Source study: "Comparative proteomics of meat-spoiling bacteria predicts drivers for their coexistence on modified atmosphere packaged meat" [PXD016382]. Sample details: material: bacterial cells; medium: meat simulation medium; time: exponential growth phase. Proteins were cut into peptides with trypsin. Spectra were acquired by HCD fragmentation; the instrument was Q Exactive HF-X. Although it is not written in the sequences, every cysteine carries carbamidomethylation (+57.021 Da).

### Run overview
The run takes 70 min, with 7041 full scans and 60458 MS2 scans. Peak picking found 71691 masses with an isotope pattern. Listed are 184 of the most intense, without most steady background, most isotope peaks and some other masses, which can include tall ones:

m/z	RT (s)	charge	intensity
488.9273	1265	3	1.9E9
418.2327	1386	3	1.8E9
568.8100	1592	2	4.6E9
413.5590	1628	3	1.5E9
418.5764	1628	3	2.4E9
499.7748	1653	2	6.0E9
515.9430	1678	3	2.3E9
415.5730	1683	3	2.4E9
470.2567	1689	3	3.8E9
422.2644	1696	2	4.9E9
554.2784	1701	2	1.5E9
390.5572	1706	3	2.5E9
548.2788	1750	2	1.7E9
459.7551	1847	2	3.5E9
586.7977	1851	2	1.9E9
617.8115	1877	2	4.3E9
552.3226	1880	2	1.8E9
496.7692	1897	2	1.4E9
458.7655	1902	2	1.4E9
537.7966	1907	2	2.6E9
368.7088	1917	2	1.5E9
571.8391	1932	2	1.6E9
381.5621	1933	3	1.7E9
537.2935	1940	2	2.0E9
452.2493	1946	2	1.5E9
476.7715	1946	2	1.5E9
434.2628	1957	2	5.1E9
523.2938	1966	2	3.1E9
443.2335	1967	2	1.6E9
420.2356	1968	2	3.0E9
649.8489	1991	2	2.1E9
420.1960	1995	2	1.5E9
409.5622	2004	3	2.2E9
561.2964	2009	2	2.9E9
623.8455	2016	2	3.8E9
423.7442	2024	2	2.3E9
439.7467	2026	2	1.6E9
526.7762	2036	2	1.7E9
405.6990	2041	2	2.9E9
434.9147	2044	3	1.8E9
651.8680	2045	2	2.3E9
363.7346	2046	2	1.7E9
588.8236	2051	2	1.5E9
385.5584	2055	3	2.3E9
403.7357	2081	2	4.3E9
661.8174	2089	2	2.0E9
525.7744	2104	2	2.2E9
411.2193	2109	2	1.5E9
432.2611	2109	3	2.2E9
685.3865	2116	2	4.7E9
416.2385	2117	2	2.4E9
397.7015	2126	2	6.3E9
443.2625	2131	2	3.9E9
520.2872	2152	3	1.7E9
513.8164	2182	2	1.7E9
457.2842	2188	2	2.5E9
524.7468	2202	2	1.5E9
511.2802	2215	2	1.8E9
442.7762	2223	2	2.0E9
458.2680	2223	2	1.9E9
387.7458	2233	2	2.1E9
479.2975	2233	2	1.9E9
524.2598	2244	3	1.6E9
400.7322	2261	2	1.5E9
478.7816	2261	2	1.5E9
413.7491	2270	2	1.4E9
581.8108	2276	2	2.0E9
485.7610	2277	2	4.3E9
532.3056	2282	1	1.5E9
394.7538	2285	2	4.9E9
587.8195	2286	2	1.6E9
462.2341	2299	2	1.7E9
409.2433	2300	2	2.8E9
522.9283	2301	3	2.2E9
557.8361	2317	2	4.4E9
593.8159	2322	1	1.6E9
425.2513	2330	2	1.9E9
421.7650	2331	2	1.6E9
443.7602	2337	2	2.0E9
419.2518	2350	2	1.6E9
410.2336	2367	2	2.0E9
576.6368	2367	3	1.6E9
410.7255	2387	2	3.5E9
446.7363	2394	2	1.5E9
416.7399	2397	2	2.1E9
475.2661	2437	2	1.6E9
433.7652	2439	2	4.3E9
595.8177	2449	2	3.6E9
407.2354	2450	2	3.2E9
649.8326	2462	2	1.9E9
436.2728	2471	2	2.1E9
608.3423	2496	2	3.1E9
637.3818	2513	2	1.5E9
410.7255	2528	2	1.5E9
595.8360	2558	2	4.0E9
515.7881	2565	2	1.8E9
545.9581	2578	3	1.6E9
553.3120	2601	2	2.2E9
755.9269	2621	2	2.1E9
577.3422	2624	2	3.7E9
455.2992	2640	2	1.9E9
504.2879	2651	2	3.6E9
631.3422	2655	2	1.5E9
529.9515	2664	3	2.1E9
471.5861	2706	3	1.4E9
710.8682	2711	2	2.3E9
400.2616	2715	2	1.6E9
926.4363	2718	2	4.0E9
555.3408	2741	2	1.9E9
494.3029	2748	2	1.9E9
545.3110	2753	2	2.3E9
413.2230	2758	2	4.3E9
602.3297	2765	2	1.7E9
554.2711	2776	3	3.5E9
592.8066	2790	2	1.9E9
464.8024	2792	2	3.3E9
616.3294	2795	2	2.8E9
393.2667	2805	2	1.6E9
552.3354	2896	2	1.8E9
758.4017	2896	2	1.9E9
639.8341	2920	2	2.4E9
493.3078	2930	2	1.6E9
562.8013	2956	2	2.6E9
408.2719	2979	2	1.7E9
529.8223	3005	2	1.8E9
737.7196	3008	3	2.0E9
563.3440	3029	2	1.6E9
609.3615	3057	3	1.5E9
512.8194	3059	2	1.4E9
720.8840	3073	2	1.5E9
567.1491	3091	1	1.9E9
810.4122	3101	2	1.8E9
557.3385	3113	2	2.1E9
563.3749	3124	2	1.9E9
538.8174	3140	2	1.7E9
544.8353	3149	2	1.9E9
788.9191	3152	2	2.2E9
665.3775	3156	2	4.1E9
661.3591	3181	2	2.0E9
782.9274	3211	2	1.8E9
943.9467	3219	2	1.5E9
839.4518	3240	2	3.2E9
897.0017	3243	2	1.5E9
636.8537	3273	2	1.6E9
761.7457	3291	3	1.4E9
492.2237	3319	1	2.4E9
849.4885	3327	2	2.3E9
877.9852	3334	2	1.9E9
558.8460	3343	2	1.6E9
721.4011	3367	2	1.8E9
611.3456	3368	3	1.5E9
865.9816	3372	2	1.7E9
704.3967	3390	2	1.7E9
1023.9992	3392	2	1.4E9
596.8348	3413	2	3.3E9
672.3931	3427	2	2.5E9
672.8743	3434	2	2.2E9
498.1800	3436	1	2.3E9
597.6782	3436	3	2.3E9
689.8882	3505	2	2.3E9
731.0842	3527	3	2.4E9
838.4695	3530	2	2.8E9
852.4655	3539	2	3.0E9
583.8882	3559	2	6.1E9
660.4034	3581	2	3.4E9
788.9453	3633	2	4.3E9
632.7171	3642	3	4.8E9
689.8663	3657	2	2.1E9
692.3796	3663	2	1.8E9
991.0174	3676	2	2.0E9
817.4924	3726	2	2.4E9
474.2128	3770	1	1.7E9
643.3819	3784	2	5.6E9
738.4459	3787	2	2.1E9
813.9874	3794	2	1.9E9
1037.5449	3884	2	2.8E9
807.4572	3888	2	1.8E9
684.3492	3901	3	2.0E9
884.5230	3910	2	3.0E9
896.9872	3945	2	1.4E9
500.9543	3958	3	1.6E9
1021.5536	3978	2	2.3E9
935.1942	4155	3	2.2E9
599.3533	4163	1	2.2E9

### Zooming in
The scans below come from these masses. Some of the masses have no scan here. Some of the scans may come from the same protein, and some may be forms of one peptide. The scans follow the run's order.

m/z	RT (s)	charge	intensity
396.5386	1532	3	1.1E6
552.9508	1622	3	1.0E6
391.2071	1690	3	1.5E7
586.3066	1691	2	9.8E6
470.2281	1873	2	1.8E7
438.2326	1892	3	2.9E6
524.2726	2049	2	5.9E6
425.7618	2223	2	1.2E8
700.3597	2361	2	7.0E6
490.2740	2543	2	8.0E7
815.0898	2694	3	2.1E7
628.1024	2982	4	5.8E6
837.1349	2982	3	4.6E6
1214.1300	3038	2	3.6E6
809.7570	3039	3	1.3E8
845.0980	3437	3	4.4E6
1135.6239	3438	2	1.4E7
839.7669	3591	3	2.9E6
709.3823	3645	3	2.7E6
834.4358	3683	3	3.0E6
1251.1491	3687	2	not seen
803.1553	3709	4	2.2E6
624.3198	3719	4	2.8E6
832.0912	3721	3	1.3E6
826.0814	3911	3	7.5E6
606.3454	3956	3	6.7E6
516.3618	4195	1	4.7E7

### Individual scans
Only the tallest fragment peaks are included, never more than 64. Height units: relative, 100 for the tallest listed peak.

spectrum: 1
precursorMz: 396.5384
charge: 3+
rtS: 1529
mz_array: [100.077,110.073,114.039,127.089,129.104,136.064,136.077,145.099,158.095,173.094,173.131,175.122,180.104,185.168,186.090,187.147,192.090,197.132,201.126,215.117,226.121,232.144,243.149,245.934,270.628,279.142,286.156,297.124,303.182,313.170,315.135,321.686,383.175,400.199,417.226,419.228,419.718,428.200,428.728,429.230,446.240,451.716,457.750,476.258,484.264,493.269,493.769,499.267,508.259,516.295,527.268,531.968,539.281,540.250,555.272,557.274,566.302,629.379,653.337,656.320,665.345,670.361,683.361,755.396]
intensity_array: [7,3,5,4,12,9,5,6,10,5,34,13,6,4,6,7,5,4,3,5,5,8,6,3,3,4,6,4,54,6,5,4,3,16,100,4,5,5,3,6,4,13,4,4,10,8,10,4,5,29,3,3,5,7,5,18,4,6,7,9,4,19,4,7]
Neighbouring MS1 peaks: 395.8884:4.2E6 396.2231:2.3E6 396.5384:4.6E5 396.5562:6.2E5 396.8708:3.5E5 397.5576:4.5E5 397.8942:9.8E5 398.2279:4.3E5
Candidates, best first:
1) ATIM[+15.9949]VTHDQR	99%
Protein: Putative hemin import ATP-binding protein HrtA (bceA, A0A1D2KUT7)
What each peak is: 110.07: immonium H | 145.10: a2 | 158.10: y1-NH3 | 173.09: b2 | 175.12: y1 | 286.16: y2-NH3 | 303.18: y2 | 400.20: y3-H2O | 419.72: y7-CH4SO^2+ | 451.72: y7^2+ | 476.26: y8-CH4SO^2+ | 508.26: y8^2+ | 555.27: y4 | 656.32: y5 | 755.40: y6

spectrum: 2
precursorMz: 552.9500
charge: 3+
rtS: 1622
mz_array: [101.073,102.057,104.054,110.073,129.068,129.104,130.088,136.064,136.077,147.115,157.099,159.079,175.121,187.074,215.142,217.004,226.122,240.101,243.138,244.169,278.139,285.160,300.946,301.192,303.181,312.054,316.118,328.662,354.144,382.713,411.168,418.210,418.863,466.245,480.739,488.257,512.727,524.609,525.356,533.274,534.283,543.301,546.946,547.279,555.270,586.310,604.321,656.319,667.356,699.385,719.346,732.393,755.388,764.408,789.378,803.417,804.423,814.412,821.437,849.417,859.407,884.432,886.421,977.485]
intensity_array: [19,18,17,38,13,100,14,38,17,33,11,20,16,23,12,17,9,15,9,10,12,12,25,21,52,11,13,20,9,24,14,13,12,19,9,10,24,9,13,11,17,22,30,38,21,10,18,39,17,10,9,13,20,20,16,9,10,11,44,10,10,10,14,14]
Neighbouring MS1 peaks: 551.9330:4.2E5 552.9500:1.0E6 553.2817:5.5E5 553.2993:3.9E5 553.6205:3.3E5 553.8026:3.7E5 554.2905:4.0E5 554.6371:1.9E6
Compared with scan 1, this peptide measures about 469.23 Da heavier. Recurring here: scan 1's y1, y2, y4, y5 and y6.
Candidates, best first:
1) ENNKATIMVTHDQR	99%
Protein: Putative hemin import ATP-binding protein HrtA (bceA, A0A1D2KUT7)
What each peak is: 101.07: immonium Q | 102.06: a1 | 104.05: immonium M | 110.07: immonium H | 175.12: y1 | 278.14: y4^2+ | 301.19: int KAT | 303.18: y2 | 328.66: y5^2+ | 354.14: int THD | 418.21: y3 | 546.95: parent-H2O^3+ | 547.28: parent-NH3^3+ | 555.27: y4 | 586.31: y10^2+ | 656.32: y5 | 755.39: y6

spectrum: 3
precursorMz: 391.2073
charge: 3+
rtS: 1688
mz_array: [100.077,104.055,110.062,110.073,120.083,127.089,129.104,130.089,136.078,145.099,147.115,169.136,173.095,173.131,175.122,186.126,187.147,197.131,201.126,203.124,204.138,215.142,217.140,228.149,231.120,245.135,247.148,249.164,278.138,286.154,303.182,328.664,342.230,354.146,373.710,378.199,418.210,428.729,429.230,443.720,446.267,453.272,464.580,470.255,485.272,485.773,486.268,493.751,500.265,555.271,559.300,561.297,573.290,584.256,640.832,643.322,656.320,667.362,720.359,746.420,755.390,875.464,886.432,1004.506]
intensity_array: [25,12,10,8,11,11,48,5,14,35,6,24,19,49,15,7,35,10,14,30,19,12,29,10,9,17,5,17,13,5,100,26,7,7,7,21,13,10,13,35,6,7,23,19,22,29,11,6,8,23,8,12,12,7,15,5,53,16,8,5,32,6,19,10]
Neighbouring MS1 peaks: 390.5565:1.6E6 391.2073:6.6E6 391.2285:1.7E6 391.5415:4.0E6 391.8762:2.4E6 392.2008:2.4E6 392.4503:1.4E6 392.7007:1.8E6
Compared with scan 1, the neutral mass is about 15.99 Da lighter. Shared peaks include scan 1's b2, y1, y2, y4, y5 and y6. Shifted by that mass, divided by the ion's charge: scan 1's y7^2+ to 443.72, y8^2+ to 500.27.
Candidates, best first:
1) ATIMVTHDQR	99%
Protein: Putative hemin import ATP-binding protein HrtA (bceA, A0A1D2KUT7)
What each peak is: 104.06: immonium M | 110.07: immonium H | 145.10: a2 | 173.10: b2 | 175.12: y1 | 278.14: y4^2+ | 286.15: y2-NH3 | 303.18: y2 | 328.66: y5^2+ | 354.15: int THD | 378.20: y6^2+ | 418.21: y3 | 443.72: y7^2+ | 500.27: y8^2+ | 555.27: y4 | 656.32: y5 | 755.39: y6 | 886.43: y7

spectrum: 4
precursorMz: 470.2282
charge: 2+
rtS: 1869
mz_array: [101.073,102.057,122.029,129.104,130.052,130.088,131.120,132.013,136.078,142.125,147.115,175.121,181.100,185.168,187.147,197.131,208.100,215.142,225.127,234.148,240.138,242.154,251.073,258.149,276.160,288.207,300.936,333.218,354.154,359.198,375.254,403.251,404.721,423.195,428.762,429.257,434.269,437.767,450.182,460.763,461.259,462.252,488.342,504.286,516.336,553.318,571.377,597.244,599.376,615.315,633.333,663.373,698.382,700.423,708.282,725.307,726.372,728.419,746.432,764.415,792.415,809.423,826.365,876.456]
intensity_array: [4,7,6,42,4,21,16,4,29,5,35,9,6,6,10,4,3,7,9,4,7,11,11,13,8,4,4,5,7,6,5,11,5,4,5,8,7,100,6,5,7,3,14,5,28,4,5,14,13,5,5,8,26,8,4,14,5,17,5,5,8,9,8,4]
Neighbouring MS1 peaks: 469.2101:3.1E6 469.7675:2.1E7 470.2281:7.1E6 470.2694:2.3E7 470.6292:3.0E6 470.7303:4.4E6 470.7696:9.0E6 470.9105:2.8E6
Candidates, best first:
1) LTQFCDR	90%
Protein: Putative hemin import ATP-binding protein HrtA (bceA, A0A1D2KUT7)
What each peak is: 101.07: immonium Q | 175.12: y1 | 187.15: a2 | 197.13: b2-H2O | 215.14: b2 | 354.15: y5-H2O^2+ | 450.18: y3 | 597.24: y4 | 708.28: y5-NH3 | 725.31: y5 | 826.37: y6
Looks chimeric with: RFVIM[+15.9949]EK (2+), giving 147.12: y1 | 276.16: y2 | 403.25: b3 | 423.20: y3 | 516.34: b4 | 663.37: b5 | 792.42: b6

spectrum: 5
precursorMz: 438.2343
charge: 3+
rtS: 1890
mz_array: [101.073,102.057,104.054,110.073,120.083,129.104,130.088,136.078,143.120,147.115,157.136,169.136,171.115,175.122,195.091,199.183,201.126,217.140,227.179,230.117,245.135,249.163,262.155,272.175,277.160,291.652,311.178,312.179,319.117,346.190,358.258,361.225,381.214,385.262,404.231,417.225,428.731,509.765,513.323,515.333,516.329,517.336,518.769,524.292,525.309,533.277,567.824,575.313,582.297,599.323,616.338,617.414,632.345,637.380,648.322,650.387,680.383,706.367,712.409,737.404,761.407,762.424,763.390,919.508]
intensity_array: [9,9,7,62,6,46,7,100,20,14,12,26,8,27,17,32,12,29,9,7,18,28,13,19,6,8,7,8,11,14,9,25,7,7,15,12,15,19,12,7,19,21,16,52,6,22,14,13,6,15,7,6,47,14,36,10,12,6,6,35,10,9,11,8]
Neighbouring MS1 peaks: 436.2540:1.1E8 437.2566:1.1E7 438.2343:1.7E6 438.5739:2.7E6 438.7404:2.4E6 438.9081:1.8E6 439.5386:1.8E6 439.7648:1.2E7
Candidates, best first:
1) YLEEQHQIPR	99%
Protein: Dephospho-CoA kinase (CNY62_04655, A0A1D2K9G4)
What each peak is: 101.07: immonium Q | 102.06: immonium E | 110.07: immonium H | 136.08: immonium Y | 175.12: y1 | 249.16: a2 | 272.18: y2 | 277.16: b2 | 381.21: y6-NH3^2+ | 385.26: y3 | 509.77: y8-H2O^2+ | 513.32: y4 | 518.77: y8^2+ | 575.31: y9^2+ | 650.39: y5

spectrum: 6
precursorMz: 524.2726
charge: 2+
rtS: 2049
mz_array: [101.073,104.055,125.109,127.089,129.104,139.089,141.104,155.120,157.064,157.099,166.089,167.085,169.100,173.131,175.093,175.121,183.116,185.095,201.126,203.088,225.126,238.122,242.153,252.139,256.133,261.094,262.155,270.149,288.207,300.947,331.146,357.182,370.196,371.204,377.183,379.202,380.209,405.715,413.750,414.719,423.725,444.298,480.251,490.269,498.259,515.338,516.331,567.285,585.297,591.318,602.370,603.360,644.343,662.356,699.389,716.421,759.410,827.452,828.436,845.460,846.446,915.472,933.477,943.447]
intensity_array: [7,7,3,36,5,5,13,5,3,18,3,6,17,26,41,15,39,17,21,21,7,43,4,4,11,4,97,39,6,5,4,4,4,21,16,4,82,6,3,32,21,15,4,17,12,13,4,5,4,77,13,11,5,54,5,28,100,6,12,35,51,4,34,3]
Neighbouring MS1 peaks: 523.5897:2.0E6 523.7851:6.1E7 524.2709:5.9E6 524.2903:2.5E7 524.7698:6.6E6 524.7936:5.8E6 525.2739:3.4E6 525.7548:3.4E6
Candidates, best first:
1) AMENSAGVLR	99%
Protein: L-lactate dehydrogenase (ldh, A0A2X0QQL6)
What each peak is: 104.06: immonium M | 175.09: a2 | 175.12: y1 | 203.09: b2 | 288.21: y2 | 414.72: y8-NH3^2+ | 444.30: y4 | 515.34: y5 | 602.37: y6 | 699.39: y7-NH3 | 716.42: y7 | 827.45: y8-H2O | 828.44: y8-NH3 | 845.46: y8

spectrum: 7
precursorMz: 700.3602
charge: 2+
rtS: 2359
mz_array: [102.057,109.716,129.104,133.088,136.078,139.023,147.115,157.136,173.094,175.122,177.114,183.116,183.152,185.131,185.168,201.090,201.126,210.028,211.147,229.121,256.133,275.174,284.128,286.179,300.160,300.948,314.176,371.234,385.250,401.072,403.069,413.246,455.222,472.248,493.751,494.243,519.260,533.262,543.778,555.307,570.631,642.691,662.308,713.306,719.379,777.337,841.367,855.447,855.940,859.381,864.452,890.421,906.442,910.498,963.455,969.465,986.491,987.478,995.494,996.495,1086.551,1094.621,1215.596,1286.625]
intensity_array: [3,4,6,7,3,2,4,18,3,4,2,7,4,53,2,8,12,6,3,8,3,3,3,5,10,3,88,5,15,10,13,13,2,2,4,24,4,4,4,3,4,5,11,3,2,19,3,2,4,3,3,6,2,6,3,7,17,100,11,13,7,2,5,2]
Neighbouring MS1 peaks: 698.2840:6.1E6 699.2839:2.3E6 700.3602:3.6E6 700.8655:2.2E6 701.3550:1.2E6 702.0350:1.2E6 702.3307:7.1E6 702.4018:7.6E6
Candidates, best first:
1) IAEVPLN[+0.9840]EEEQK	99%
Protein: L-lactate dehydrogenase (ldh, A0A2X0QQL6)
What each peak is: 102.06: immonium E | 129.10: y1-H2O | 147.12: y1 | 157.14: a2 | 173.09: int AE-CO | 183.15: int PL-CO | 185.13: b2 | 201.09: int AE | 201.13: int EV-CO | 211.15: int PL | 229.12: int EV | 275.17: y2 | 286.18: a3 | 300.16: int AEV | 314.18: b3 | 385.25: a4 | 413.25: b4 | 455.22: int PLN[+0.9840]E | 494.24: y8^2+ | 533.26: y4 | 543.78: y9^2+ | 662.31: y5 | 713.31: int PLN[+0.9840]EEE | 777.34: y6 | 890.42: y7 | 969.47: y8-H2O | 987.48: y8 | 996.50: b9 | 1086.55: y9 | 1215.60: y10 | 1286.63: y11

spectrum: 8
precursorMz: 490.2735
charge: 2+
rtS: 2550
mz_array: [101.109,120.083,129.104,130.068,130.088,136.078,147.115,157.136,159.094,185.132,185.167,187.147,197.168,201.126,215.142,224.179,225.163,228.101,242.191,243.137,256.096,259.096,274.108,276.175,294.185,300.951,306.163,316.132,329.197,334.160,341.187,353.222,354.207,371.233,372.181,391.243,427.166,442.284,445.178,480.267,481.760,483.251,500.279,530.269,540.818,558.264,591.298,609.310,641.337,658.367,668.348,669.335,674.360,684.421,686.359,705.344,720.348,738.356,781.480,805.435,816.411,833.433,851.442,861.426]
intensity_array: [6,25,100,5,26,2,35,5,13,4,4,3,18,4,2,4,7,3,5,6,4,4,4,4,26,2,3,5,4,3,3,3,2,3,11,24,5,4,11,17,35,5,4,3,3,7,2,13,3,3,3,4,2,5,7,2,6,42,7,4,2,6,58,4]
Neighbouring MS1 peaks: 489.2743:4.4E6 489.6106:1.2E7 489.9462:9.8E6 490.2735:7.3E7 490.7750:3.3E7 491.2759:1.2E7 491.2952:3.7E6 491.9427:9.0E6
Candidates, best first:
1) KLEEWFK	99%
Protein: Class I SAM-dependent methyltransferase (BTBSAS_10280, A0A1D2LXR1)
What each peak is: 101.11: a1 | 120.08: immonium F | 129.10: y1-H2O | 130.09: y1-NH3 | 147.12: y1 | 159.09: immonium W | 215.14: int LE-CO | 224.18: b2-H2O | 225.16: b2-NH3 | 242.19: b2 | 243.14: int LE | 259.10: int EE | 276.18: y2-H2O | 294.19: y2 | 306.16: int WF-CO | 316.13: int EW | 334.16: int WF | 353.22: b3-H2O | 354.21: b3-NH3 | 371.23: b3 | 372.18: int LEE | 427.17: int EEW-H2O | 445.18: int EEW | 480.27: y3 | 481.76: parent-NH3^2+ | 483.25: b4-NH3 | 500.28: b4 | 558.26: int LEEW | 591.30: y4-H2O | 609.31: y4 | 658.37: a5 | 668.35: b5-H2O | 669.34: b5-NH3 | 686.36: b5 | 720.35: y5-H2O | 738.36: y5 | 805.44: a6 | 816.41: b6-NH3 | 833.43: b6 | 851.44: y6
Looks chimeric with: DGTIAIDPGGKLPGR (3+), giving 274.11: b3 | 329.20: y3 | 442.28: y4 | 684.42: y7 | 781.48: y8

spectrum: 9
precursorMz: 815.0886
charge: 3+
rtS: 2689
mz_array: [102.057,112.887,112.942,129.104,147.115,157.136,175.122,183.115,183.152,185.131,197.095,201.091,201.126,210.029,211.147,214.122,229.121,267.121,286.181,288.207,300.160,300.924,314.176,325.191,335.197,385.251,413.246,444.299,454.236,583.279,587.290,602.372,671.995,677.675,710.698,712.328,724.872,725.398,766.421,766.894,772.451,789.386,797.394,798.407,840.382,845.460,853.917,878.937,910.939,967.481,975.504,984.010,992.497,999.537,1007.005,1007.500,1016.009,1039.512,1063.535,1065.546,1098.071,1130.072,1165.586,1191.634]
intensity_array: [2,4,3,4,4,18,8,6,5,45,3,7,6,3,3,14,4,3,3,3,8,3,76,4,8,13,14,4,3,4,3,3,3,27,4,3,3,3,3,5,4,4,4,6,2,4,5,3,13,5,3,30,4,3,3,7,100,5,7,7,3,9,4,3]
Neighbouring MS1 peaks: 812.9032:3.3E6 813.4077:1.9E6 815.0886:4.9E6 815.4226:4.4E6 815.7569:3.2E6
Relative to scan 6, this peptide measures about 1395.71 Da heavier. Recurring here: that scan's y1, y2, y4, y6 and y8.
Candidates, best first:
1) IAEVPLNEEEQKAM[+15.9949]ENSAGVLR	99%
Protein: L-lactate dehydrogenase (ldh, A0A2X0QQL6)
What each peak is: 102.06: immonium E | 157.14: a2 | 175.12: y1 | 183.15: int PL-CO | 185.13: b2 | 201.09: int AE | 201.13: int EV-CO | 211.15: int PL | 229.12: int EV | 286.18: a3 | 288.21: y2 | 300.16: int AEV | 314.18: b3 | 325.19: int PLN | 385.25: a4 | 413.25: b4 | 444.30: y4 | 454.24: int PLNE | 583.28: int PLNEE | 602.37: y6 | 710.70: y19^3+ | 712.33: int PLNEEE | 724.87: y13^2+ | 845.46: y8 | 853.92: y15^2+ | 878.94: y16-CH4SO^2+ | 910.94: y16^2+ | 967.48: y17^2+ | 984.01: y18-CH4SO^2+ | 992.50: y9 | 999.54: y10-CH4SO | 1007.01: y18-H2O^2+ | 1007.50: y18-NH3^2+ | 1016.01: y18^2+ | 1063.54: y10 | 1065.55: y19^2+ | 1098.07: y20-CH4SO^2+ | 1130.07: y20^2+ | 1165.59: y21^2+ | 1191.63: y11

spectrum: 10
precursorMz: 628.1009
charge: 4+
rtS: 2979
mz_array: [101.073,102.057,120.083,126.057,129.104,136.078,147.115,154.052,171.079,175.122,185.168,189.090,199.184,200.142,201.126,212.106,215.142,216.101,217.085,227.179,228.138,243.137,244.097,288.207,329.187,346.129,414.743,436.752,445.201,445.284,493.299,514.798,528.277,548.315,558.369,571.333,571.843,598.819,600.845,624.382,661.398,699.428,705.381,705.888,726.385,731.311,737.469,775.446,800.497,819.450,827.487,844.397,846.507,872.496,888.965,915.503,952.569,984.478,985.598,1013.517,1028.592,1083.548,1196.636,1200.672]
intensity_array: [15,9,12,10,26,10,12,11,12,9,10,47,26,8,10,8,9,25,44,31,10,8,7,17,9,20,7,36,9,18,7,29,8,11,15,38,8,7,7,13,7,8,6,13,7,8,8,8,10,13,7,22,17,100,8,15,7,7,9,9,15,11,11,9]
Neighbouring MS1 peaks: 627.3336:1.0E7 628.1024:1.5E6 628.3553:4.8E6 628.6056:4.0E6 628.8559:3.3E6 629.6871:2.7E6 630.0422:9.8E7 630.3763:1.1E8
Candidates, best first:
1) SEEVQPAKDVLISQLPNLSDAKK	99%
Protein: Class I SAM-dependent methyltransferase (BTBSAS_10280, A0A1D2LXR1)
What each peak is: 101.07: immonium Q | 102.06: immonium E | 129.10: y1-H2O | 147.12: y1 | 189.09: a2 | 217.09: b2 | 329.19: int ISQ | 346.13: b3 | 436.75: y8^2+ | 445.20: b4 | 493.30: y9^2+ | 548.32: y5 | 598.82: b11^2+ | 600.85: y11^2+ | 624.38: int PAKDVL | 661.40: y6 | 775.45: y7 | 819.45: b15^2+ | 872.50: y8 | 984.48: b9 | 1083.55: b10 | 1196.64: b11 | 1200.67: y11

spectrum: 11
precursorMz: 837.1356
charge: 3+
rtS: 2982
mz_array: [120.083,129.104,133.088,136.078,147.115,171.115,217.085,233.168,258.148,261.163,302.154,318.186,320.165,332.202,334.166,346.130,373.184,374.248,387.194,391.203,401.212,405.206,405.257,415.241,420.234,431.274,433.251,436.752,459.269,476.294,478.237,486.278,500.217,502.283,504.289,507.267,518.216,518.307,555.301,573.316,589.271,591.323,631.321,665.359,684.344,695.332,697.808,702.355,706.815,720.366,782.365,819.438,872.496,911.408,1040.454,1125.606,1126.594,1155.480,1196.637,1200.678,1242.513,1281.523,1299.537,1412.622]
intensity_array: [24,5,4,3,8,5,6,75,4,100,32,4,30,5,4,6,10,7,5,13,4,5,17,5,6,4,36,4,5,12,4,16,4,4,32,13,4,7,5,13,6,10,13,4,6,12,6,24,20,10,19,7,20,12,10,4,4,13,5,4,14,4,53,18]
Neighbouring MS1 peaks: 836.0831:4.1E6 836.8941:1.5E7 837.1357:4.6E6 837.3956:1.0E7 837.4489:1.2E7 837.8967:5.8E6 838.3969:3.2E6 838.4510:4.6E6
The same neutral mass as scan 10, at another charge and at about the same time. Recurring here: scan 10's b2, b3, b11, y1, y8, y8^2+ and y11.
Candidates, best first:
1) SEEVQPAKDVLISQLPNLSDAKK	90%
Protein: Class I SAM-dependent methyltransferase (BTBSAS_10280, A0A1D2LXR1)
What each peak is: 129.10: y1-H2O | 147.12: y1 | 217.09: b2 | 346.13: b3 | 436.75: y8^2+ | 872.50: y8 | 1196.64: b11 | 1200.68: y11
Looks chimeric with: LFIGSDEESGMSCLK (2+), giving 261.16: b2 | 374.25: b3 | 420.23: y3 | 431.27: b4 | 507.27: y4 | 518.31: b5 | 695.33: y6 | 782.37: y7 | 911.41: y8 | 1040.45: y9 | 1155.48: y10 | 1242.51: y11 | 1299.54: y12 | 1412.62: y13

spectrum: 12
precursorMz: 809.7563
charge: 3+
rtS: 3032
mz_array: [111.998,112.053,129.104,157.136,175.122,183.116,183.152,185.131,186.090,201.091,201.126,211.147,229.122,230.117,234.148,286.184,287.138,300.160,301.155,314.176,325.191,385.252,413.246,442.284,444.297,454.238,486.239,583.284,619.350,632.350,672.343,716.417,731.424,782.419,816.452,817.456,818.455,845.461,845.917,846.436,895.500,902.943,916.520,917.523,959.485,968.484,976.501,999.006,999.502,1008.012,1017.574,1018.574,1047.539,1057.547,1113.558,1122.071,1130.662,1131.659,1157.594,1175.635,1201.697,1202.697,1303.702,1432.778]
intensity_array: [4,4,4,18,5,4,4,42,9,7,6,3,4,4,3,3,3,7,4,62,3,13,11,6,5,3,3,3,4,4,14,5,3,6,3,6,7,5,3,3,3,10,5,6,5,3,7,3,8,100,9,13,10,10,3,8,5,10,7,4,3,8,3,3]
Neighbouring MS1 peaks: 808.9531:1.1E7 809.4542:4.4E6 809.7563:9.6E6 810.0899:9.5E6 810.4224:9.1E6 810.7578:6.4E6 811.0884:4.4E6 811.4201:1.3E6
Against scan 9, this peptide measures about 16.00 Da lighter. Shared peaks include that scan's b2, b3, b4, y1, y4 and y8. Shifted by that mass, divided by the ion's charge: that scan's y9 to 976.50, y10 to 1047.54, y11 to 1175.64, y15^2+ to 845.92, y16^2+ to 902.94.
Candidates, best first:
1) IAEVPLNEEEQKAMENSAGVLR	99%
Protein: L-lactate dehydrogenase (ldh, A0A2X0QQL6)
What each peak is: 157.14: a2 | 175.12: y1 | 183.15: int PL-CO | 185.13: b2 | 201.09: int AE | 201.13: int EV-CO | 211.15: int PL | 229.12: int EV | 286.18: a3 | 300.16: int AEV | 314.18: b3 | 325.19: int PLN | 385.25: a4 | 413.25: b4 | 444.30: y4 | 454.24: int PLNE | 583.28: int PLNEE | 716.42: y7 | 845.46: y8 | 845.92: y15^2+ | 902.94: y16^2+ | 959.49: y17^2+ | 976.50: y9 | 999.01: y18-H2O^2+ | 999.50: y18-NH3^2+ | 1008.01: y18^2+ | 1047.54: y10 | 1057.55: y19^2+ | 1113.56: y20-NH3^2+ | 1122.07: y20^2+ | 1157.59: y21^2+ | 1175.64: y11 | 1303.70: y12
Looks chimeric with: KFDAAVVANADNTSELYSQAVSK (3+), giving 234.15: y2 | 619.35: y6 | 632.35: b6 | 731.42: b7 | 782.42: y7 | 895.50: y8

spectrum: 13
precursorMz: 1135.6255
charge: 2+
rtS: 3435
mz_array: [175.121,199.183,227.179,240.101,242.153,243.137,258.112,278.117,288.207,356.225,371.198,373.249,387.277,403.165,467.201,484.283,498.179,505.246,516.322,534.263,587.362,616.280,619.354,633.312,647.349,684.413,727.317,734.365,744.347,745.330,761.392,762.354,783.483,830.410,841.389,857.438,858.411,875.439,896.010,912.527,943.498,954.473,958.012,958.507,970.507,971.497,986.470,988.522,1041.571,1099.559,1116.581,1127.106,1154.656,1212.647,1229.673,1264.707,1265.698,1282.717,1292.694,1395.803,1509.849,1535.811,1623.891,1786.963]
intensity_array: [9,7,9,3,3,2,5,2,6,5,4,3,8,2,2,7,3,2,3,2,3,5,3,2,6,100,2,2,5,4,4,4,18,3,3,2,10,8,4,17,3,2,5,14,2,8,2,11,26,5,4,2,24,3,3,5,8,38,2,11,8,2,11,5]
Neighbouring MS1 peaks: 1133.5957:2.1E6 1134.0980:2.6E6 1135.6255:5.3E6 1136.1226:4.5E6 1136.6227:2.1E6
Candidates, best first:
1) LLEQYNNIQLEEVPAEVIR	99%
Protein: Class I SAM-dependent methyltransferase (BTBSAS_10280, A0A1D2LXR1)
What each peak is: 175.12: y1 | 199.18: a2 | 227.18: b2 | 240.10: int EQ-H2O | 242.15: int IQ | 243.14: int LE | 258.11: int EQ | 278.12: int YN | 288.21: y2 | 356.23: b3 | 371.20: int LEQ | 387.28: y3 | 484.28: b4 | 505.25: int YNNI | 516.32: y4 | 534.26: int LEQY | 587.36: y5 | 619.35: a5 | 647.35: b5 | 684.41: y6 | 761.39: b6 | 783.48: y7 | 858.41: b7-NH3 | 875.44: b7 | 912.53: y8 | 958.01: y16^2+ | 970.51: b8-H2O | 971.50: b8-NH3 | 988.52: b8 | 1041.57: y9 | 1099.56: b9-NH3 | 1116.58: b9 | 1127.11: parent-NH3^2+ | 1154.66: y10 | 1212.65: b10-NH3 | 1229.67: b10 | 1264.71: y11-H2O | 1265.70: y11-NH3 | 1282.72: y11 | 1395.80: y12 | 1509.85: y13 | 1623.89: y14 | 1786.96: y15

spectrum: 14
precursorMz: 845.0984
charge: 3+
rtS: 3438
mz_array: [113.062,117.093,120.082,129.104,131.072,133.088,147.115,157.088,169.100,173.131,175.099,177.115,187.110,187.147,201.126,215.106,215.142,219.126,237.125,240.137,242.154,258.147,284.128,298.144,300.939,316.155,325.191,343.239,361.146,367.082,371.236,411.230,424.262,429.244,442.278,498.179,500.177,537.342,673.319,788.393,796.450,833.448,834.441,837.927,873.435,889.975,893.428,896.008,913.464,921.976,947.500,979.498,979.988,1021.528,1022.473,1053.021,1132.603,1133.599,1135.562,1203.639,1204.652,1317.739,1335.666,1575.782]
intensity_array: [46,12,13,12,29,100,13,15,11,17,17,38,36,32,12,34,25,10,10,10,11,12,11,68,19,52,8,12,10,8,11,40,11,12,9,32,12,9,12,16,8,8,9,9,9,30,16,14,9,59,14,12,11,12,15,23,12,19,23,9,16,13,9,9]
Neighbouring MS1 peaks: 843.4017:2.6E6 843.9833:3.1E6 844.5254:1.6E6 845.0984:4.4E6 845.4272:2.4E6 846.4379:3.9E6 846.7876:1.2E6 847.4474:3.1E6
Candidates, best first:
1) DVTIFDPAVGTGNLLM[+15.9949]TVHNQM[+15.9949]K	90%
Protein: Class I SAM-dependent methyltransferase (BTBSAS_10280, A0A1D2LXR1)
What each peak is: 120.08: immonium F | 129.10: y1-H2O | 147.12: y1 | 187.11: a2 | 215.11: b2 | 240.14: int VGT-H2O | 258.15: int VGT | 284.13: int DPA | 298.14: b3-H2O | 316.16: b3 | 325.19: int PAVG | 411.23: b4-H2O | 429.24: b4 | 673.32: y5 | 788.39: b7 | 837.93: y15^2+ | 873.44: y7 | 889.98: y17-CH4SO^2+ | 913.46: y17-NH3^2+ | 921.98: y17^2+ | 979.50: y18^2+ | 1053.02: y19^2+ | 1575.78: y14

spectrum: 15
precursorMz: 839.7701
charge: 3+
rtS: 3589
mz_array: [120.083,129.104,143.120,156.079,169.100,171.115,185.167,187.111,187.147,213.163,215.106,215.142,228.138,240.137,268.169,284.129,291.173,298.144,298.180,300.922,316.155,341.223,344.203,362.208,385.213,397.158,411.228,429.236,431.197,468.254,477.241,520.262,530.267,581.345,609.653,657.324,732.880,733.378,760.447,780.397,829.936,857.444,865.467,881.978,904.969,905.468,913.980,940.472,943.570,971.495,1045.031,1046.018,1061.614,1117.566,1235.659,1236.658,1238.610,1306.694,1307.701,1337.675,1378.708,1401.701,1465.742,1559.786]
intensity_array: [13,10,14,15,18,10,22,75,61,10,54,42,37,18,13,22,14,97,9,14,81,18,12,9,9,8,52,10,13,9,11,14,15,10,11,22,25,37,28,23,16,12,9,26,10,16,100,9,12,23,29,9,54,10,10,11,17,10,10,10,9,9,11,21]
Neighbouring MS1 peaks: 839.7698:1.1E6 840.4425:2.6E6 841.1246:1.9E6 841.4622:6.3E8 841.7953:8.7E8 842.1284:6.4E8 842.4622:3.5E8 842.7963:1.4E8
Relative to scan 14, this peptide measures about 15.98 Da lighter. Recurring here: that scan's b2 and b3. Moved by the same mass, divided by the ion's charge: scan 14's y5 to 657.32, y7 to 857.44, y14 to 1559.79, y15^2+ to 829.94, y17^2+ to 913.98.
Candidates, best first:
1) DVTIFDPAVGTGNLLM[+15.9949]TVHNQMK	99%
Protein: Class I SAM-dependent methyltransferase (BTBSAS_10280, A0A1D2LXR1)
What each peak is: 120.08: immonium F | 129.10: y1-H2O | 143.12: int AV-CO | 169.10: int PA | 171.12: int AV | 187.11: a2 | 187.15: int TI-CO | 215.11: b2 | 215.14: int TI | 228.14: int NL | 268.17: int PAV | 284.13: int DPA | 298.14: b3-H2O | 316.16: b3 | 341.22: int NLL | 411.23: b4-H2O | 431.20: int FDPA | 477.24: int TIFD | 520.26: y4 | 657.32: y5 | 780.40: y14^2+ | 829.94: y15^2+ | 857.44: y7 | 881.98: y17-CH4SO^2+ | 904.97: y17-H2O^2+ | 905.47: y17-NH3^2+ | 913.98: y17^2+ | 971.50: y18^2+ | 1045.03: y19^2+ | 1117.57: y9 | 1559.79: y14

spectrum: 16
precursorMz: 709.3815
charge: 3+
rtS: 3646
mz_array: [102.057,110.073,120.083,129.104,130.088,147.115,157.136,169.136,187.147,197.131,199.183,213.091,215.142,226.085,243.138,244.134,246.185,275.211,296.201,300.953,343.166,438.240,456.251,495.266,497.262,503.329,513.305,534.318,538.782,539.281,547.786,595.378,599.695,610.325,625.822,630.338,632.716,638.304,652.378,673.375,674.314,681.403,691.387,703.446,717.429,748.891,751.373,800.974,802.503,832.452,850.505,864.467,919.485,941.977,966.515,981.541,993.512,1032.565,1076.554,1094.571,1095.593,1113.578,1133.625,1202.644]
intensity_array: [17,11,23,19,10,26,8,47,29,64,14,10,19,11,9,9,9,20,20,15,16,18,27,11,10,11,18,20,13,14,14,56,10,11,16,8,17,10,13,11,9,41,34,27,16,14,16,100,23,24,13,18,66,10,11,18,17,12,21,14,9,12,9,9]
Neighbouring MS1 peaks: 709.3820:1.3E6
Candidates, best first:
1) N[+0.9840]GVQTHLLETLSDTEQLVK	85%
2) another sequence or form	15%
Protein: Phosphoribosylaminoimidazole-succinocarboxamide synthase (purC, A0A1D2K8F7)
What each peak is: 102.06: immonium E | 110.07: immonium H | 129.10: y1-H2O | 130.09: y1-NH3 | 147.12: y1 | 244.13: a3 | 246.19: y2 | 497.26: b9^2+ | 538.78: b10-H2O^2+ | 539.28: b10-NH3^2+ | 547.79: b10^2+ | 638.30: b6 | 717.43: y6 | 751.37: b7 | 832.45: y7 | 864.47: b8 | 919.49: y8 | 993.51: b9 | 1032.57: y9 | 1076.55: b10-H2O | 1094.57: b10 | 1133.63: y10

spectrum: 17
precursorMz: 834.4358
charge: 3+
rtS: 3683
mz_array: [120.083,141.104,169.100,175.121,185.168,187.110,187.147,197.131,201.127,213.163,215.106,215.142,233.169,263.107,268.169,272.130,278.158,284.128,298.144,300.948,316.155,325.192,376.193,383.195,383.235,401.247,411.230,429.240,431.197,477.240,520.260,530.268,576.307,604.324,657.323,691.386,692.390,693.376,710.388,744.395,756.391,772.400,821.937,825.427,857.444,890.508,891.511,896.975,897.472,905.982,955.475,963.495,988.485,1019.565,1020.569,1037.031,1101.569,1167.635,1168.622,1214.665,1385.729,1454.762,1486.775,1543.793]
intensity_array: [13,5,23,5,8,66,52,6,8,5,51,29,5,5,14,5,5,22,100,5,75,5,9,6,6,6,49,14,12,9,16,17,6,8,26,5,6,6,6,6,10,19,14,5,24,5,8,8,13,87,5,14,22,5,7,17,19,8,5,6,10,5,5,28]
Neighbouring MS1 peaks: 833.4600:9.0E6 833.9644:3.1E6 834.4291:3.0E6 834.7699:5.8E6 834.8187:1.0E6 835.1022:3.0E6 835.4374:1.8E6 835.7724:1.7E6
Relative to scan 15, the neutral mass is about 16.00 Da lighter. Shared peaks include that scan's b2, b3, y4, y5 and y7. Moved by the same mass, divided by the ion's charge: that scan's y9 to 1101.57, y14 to 1543.79, y14^2+ to 772.40, y15^2+ to 821.94, y17^2+ to 905.98.
Candidates, best first:
1) DVTIFDPAVGTGNLLMTVHNQMK	99%
Protein: Class I SAM-dependent methyltransferase (BTBSAS_10280, A0A1D2LXR1)
What each peak is: 120.08: immonium F | 141.10: int PA-CO | 169.10: int PA | 187.11: a2 | 187.15: int TI-CO | 197.13: int TI-H2O | 201.13: int VT | 215.11: b2 | 215.14: int TI | 263.11: int FD | 268.17: int PAV | 278.16: y2 | 284.13: int DPA | 298.14: b3-H2O | 316.16: b3 | 325.19: int PAVG | 376.19: int IFD | 383.20: int DPAV | 401.25: a4 | 411.23: b4-H2O | 429.24: b4 | 431.20: int FDPA | 477.24: int TIFD | 520.26: y4 | 576.31: b5 | 657.32: y5 | 756.39: y6 | 772.40: y14^2+ | 821.94: y15^2+ | 857.44: y7 | 896.98: y17-H2O^2+ | 897.47: y17-NH3^2+ | 905.98: y17^2+ | 963.50: y18^2+ | 988.49: y8 | 1037.03: y19^2+ | 1101.57: y9 | 1214.67: y10 | 1385.73: y12 | 1486.78: y13 | 1543.79: y14

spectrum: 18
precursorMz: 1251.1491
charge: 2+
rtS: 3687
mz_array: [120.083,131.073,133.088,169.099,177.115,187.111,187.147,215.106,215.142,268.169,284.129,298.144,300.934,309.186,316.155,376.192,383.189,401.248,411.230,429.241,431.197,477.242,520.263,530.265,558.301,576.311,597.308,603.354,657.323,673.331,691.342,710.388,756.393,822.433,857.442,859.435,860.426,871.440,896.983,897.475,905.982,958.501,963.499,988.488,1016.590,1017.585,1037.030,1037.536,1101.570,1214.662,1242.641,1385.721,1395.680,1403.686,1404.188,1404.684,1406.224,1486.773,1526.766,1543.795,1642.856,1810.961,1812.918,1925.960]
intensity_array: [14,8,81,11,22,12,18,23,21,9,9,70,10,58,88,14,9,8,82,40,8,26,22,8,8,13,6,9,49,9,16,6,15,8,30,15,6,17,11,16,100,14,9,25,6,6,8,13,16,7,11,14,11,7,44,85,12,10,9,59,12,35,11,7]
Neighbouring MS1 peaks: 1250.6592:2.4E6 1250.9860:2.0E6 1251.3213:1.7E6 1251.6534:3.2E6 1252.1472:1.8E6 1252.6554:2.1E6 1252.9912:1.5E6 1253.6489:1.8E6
The same neutral mass as scan 17, at another charge and at about the same time. The peaks in common include that scan's y9, y10, y12, y13, y14, y17^2+, y18^2+ and y19^2+.
Candidates, best first:
1) DVTIFDPAVGTGNLLMTVHNQMK	99%
Protein: Class I SAM-dependent methyltransferase (BTBSAS_10280, A0A1D2LXR1)
What each peak is: 120.08: immonium F | 169.10: int PA | 187.11: a2 | 187.15: int TI-CO | 215.11: b2 | 215.14: int TI | 268.17: int PAV | 284.13: int DPA | 298.14: b3-H2O | 316.16: b3 | 376.19: int IFD | 401.25: a4 | 411.23: b4-H2O | 429.24: b4 | 431.20: int FDPA | 477.24: int TIFD | 520.26: y4 | 558.30: b5-H2O | 576.31: b5 | 657.32: y5 | 673.33: b6-H2O | 691.34: b6 | 756.39: y6 | 857.44: y7 | 859.44: b8 | 896.98: y17-H2O^2+ | 897.48: y17-NH3^2+ | 905.98: y17^2+ | 958.50: b9 | 963.50: y18^2+ | 988.49: y8 | 1037.03: y19^2+ | 1037.54: y19^2+ 13C | 1101.57: y9 | 1214.66: y10 | 1242.64: parent-NH3^2+ | 1385.72: y12 | 1486.77: y13 | 1526.77: y14-NH3 | 1543.80: y14 | 1642.86: y15 | 1810.96: y17

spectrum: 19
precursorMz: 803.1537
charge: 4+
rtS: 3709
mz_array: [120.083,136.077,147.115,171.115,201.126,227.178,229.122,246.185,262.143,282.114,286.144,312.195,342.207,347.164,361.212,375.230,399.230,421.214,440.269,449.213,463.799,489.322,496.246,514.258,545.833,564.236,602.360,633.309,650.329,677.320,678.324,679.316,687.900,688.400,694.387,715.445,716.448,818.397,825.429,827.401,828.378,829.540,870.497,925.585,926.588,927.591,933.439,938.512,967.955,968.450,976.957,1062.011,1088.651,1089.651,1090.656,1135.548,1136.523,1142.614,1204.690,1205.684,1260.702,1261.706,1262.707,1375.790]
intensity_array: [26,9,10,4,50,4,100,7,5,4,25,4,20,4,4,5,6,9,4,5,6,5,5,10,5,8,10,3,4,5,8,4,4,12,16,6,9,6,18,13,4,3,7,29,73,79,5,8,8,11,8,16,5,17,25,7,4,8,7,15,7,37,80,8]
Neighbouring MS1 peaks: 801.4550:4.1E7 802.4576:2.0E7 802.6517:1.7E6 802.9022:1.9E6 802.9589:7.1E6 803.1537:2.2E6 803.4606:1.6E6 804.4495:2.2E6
Candidates, best first:
1) GLREDEIQTNHQMTPDSIGFIMGYLVDK at M+2	90%
Protein: Class I SAM-dependent methyltransferase (BTBSAS_10280, A0A1D2LXR1)
What each peak is: 120.08: immonium F | 136.08: immonium Y | 147.12: y1 | 171.12: b2 | 262.14: y2 | 361.21: y3 | 694.39: y6 | 818.40: b14-H2O^2+ | 825.43: y7 | 827.40: b14^2+ | 933.44: b16^2+ | 938.51: y8 | 967.96: b17-H2O^2+ | 968.45: b17-NH3^2+ | 976.96: b17^2+ | 1062.01: b19^2+ | 1135.55: b20^2+ | 1142.61: y10

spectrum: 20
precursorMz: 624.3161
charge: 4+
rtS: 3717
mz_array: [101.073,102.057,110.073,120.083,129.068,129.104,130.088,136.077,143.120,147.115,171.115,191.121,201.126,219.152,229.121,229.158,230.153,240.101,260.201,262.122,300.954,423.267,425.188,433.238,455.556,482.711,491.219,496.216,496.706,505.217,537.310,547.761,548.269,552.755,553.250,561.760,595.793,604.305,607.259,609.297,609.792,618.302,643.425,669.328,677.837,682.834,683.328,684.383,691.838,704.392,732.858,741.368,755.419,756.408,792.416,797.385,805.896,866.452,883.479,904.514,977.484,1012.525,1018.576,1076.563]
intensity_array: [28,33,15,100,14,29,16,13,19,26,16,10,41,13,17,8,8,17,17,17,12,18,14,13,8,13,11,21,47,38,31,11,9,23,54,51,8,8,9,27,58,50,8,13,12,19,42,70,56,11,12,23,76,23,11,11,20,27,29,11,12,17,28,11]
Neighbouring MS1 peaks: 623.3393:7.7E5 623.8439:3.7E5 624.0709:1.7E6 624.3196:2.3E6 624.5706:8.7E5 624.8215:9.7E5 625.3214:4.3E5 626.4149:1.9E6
Candidates, best first:
1) QDEGHSFAHLLFVEQAFNYLK at M+1	90%
Protein: Class I SAM-dependent methyltransferase (BTBSAS_10280, A0A1D2LXR1)
What each peak is: 101.07: a1 | 102.06: immonium E | 110.07: immonium H | 120.08: immonium F | 129.10: y1-H2O | 130.09: y1-NH3 | 136.08: immonium Y | 147.12: y1 | 201.13: int VE-CO | 229.12: int VE | 260.20: y2 | 262.12: int FN | 423.27: y3 | 425.19: int FNY | 496.22: b9-H2O^2+ | 496.71: b9-NH3^2+ | 505.22: b9^2+ | 537.31: y4 | 552.76: b10-H2O^2+ | 553.25: b10-NH3^2+ | 561.76: b10^2+ | 609.30: b11-H2O^2+ | 609.79: b11-NH3^2+ | 618.30: b11^2+ | 682.83: b12-H2O^2+ | 683.33: b12-NH3^2+ | 684.38: y5 | 691.84: b12^2+ | 732.86: b13-NH3^2+ | 741.37: b13^2+ | 755.42: y6 | 797.39: b14-NH3^2+ | 805.90: b14^2+ | 866.45: y7-NH3 | 883.48: y7 | 1012.53: y8

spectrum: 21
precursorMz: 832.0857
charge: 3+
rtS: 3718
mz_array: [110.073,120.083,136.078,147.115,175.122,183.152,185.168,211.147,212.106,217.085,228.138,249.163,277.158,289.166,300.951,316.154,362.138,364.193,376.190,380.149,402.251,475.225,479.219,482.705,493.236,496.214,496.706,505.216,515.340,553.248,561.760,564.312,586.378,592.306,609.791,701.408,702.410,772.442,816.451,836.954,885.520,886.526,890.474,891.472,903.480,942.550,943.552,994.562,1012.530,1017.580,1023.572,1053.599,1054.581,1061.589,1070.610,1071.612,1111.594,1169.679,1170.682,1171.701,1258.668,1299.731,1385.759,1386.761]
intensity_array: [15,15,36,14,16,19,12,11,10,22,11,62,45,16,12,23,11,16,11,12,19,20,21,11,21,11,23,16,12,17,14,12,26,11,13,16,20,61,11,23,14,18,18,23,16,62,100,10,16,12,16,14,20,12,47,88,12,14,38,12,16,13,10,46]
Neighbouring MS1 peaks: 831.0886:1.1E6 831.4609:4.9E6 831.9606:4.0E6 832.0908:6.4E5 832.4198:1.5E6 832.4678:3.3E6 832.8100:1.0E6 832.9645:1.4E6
Candidates, best first:
1) QDEGHSFAHLLFVEQAFNYLK at M+1	60%
2) another sequence or form	40%
Protein: Class I SAM-dependent methyltransferase (BTBSAS_10280, A0A1D2LXR1), if the peptide is right
What each peak is: 110.07: immonium H | 120.08: immonium F | 136.08: immonium Y | 147.12: y1 | 496.21: b9-H2O^2+ | 496.71: b9-NH3^2+ | 505.22: b9^2+ | 553.25: b10-NH3^2+ | 561.76: b10^2+ | 609.79: b11-NH3^2+ | 1012.53: y8 | 1111.59: y9 | 1258.67: y10

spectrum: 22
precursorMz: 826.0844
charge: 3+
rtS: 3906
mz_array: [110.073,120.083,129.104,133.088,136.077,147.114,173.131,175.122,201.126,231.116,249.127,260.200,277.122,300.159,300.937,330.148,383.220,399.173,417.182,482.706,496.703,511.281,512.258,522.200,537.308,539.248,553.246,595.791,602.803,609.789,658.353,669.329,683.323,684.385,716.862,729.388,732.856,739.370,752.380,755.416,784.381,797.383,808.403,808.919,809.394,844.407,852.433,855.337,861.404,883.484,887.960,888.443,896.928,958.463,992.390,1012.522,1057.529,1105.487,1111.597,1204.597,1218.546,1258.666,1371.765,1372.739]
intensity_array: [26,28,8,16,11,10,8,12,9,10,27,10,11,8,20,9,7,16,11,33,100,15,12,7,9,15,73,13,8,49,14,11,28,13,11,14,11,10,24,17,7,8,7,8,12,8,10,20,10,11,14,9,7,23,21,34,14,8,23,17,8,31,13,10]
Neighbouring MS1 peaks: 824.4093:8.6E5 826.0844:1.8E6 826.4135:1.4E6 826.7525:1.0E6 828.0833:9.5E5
Candidates, best first:
1) [-17.0265]-QDEGHSFAHLLFVEQAFNYLK	99%
Protein: Class I SAM-dependent methyltransferase (BTBSAS_10280, A0A1D2LXR1)
What each peak is: 110.07: immonium H | 120.08: immonium F | 129.10: y1-H2O | 136.08: immonium Y | 147.11: y1 | 260.20: y2 | 496.70: b9^2+ | 537.31: y4 | 553.25: b10^2+ | 609.79: b11^2+ | 683.32: b12^2+ | 684.39: y5 | 732.86: b13^2+ | 755.42: y6 | 797.38: b14^2+ | 855.34: b8 | 861.40: b15^2+ | 883.48: y7 | 896.93: b16^2+ | 992.39: b9 | 1012.52: y8 | 1105.49: b10 | 1111.60: y9 | 1258.67: y10 | 1371.77: y11

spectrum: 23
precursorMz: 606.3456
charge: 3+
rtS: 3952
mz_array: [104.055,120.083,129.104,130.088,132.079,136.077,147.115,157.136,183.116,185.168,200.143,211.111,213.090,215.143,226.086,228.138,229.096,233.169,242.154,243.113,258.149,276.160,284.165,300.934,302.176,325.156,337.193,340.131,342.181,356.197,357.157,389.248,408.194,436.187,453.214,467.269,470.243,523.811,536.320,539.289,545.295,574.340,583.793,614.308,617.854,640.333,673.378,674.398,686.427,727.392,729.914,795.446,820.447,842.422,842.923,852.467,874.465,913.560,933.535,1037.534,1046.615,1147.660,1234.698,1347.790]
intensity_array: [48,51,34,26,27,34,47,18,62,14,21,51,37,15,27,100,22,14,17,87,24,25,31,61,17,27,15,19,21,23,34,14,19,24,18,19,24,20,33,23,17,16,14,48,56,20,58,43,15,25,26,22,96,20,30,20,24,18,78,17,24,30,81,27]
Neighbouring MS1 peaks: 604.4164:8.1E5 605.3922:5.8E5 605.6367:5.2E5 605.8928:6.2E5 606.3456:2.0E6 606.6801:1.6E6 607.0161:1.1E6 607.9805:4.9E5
Candidates, best first:
1) LNNQISTLLFHFLEK	99%
Protein: Phosphoribosylaminoimidazole-succinocarboxamide synthase (purC, A0A1D2K8F7)
What each peak is: 120.08: immonium F | 129.10: y1-H2O | 130.09: y1-NH3 | 147.12: y1 | 200.14: a2 | 211.11: b2-NH3 | 215.14: int TL | 228.14: b2 | 229.10: int NN | 242.15: int QI | 243.11: int NQ | 258.15: y2-H2O | 276.16: y2 | 284.17: int IST-H2O | 302.18: int IST | 325.16: b3-NH3 | 337.19: y5^2+ | 342.18: b3 | 356.20: int NQI | 357.16: int NNQ | 389.25: y3 | 453.21: b4-NH3 | 467.27: y7^2+ | 470.24: b4 | 523.81: y8^2+ | 536.32: y4 | 545.30: int LFHF | 574.34: y9^2+ | 617.85: y10^2+ | 673.38: y5 | 674.40: y11^2+ | 729.91: y12-NH3^2+ | 795.45: y13^2+ | 820.45: y6 | 852.47: y14^2+ | 933.54: y7 | 1046.62: y8 | 1147.66: y9 | 1234.70: y10 | 1347.79: y11

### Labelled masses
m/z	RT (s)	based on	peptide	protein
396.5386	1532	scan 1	ATIM[+15.9949]VTHDQR	bceA
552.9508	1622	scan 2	ENNKATIMVTHDQR	bceA
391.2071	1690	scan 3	ATIMVTHDQR	bceA
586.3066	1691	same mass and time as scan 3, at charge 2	ATIMVTHDQR	bceA
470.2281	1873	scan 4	LTQFCDR	bceA
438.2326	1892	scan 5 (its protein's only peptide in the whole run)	YLEEQHQIPR	Dephospho-CoA kinase (A0A1D2K9G4) (rests on one peptide)
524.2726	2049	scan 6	AMENSAGVLR	ldh
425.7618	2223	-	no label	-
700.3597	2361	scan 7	IAEVPLN[+0.9840]EEEQK	ldh
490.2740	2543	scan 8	KLEEWFK	Class I SAM-dependent methyltransferase (A0A1D2LXR1)
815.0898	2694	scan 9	IAEVPLNEEEQKAM[+15.9949]ENSAGVLR	ldh
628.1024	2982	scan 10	SEEVQPAKDVLISQLPNLSDAKK	Class I SAM-dependent methyltransferase (A0A1D2LXR1)
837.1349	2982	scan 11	SEEVQPAKDVLISQLPNLSDAKK	Class I SAM-dependent methyltransferase (A0A1D2LXR1)
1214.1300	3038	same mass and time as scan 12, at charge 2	IAEVPLNEEEQKAMENSAGVLR	ldh
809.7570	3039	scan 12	IAEVPLNEEEQKAMENSAGVLR	ldh
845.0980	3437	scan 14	DVTIFDPAVGTGNLLM[+15.9949]TVHNQM[+15.9949]K	Class I SAM-dependent methyltransferase (A0A1D2LXR1)
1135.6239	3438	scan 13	LLEQYNNIQLEEVPAEVIR	Class I SAM-dependent methyltransferase (A0A1D2LXR1)
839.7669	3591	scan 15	DVTIFDPAVGTGNLLM[+15.9949]TVHNQMK	Class I SAM-dependent methyltransferase (A0A1D2LXR1)
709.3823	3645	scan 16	N[+0.9840]GVQTHLLETLSDTEQLVK	purC
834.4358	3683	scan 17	DVTIFDPAVGTGNLLMTVHNQMK	Class I SAM-dependent methyltransferase (A0A1D2LXR1)
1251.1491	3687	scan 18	DVTIFDPAVGTGNLLMTVHNQMK	Class I SAM-dependent methyltransferase (A0A1D2LXR1)
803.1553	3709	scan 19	GLREDEIQTNHQMTPDSIGFIMGYLVDK at M+2	Class I SAM-dependent methyltransferase (A0A1D2LXR1)
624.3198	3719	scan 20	QDEGHSFAHLLFVEQAFNYLK at M+1	Class I SAM-dependent methyltransferase (A0A1D2LXR1)
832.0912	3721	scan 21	QDEGHSFAHLLFVEQAFNYLK at M+1 (uncertain)	Class I SAM-dependent methyltransferase (A0A1D2LXR1), if the peptide is right
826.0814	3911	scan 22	[-17.0265]-QDEGHSFAHLLFVEQAFNYLK	Class I SAM-dependent methyltransferase (A0A1D2LXR1)
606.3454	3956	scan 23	LNNQISTLLFHFLEK	purC
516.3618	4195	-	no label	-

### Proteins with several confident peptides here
- Scans 1, 2, 3 and 4: 3 peptides of Putative hemin import ATP-binding protein HrtA (bceA, A0A1D2KUT7). These scans cover residues 190-210 of its 222 residues.
- Scans 6, 7, 9 and 12: 3 peptides of L-lactate dehydrogenase (ldh, A0A2X0QQL6). These scans cover residues 286-307 of its 321 residues.
- Scans 8, 10, 11, 13, 14, 15, 17, 18, 19, 20 and 22: 6 peptides of Class I SAM-dependent methyltransferase (BTBSAS_10280, A0A1D2LXR1). These scans cover residues 58-76, 86-113, 120-142, 214-234, 293-315 and 322-328 of its 330 residues. Scan 21 may belong here too.
- Scans 16 and 23: 2 peptides of Phosphoribosylaminoimidazole-succinocarboxamide synthase (purC, A0A1D2K8F7). These scans cover residues 49-82 of its 240 residues.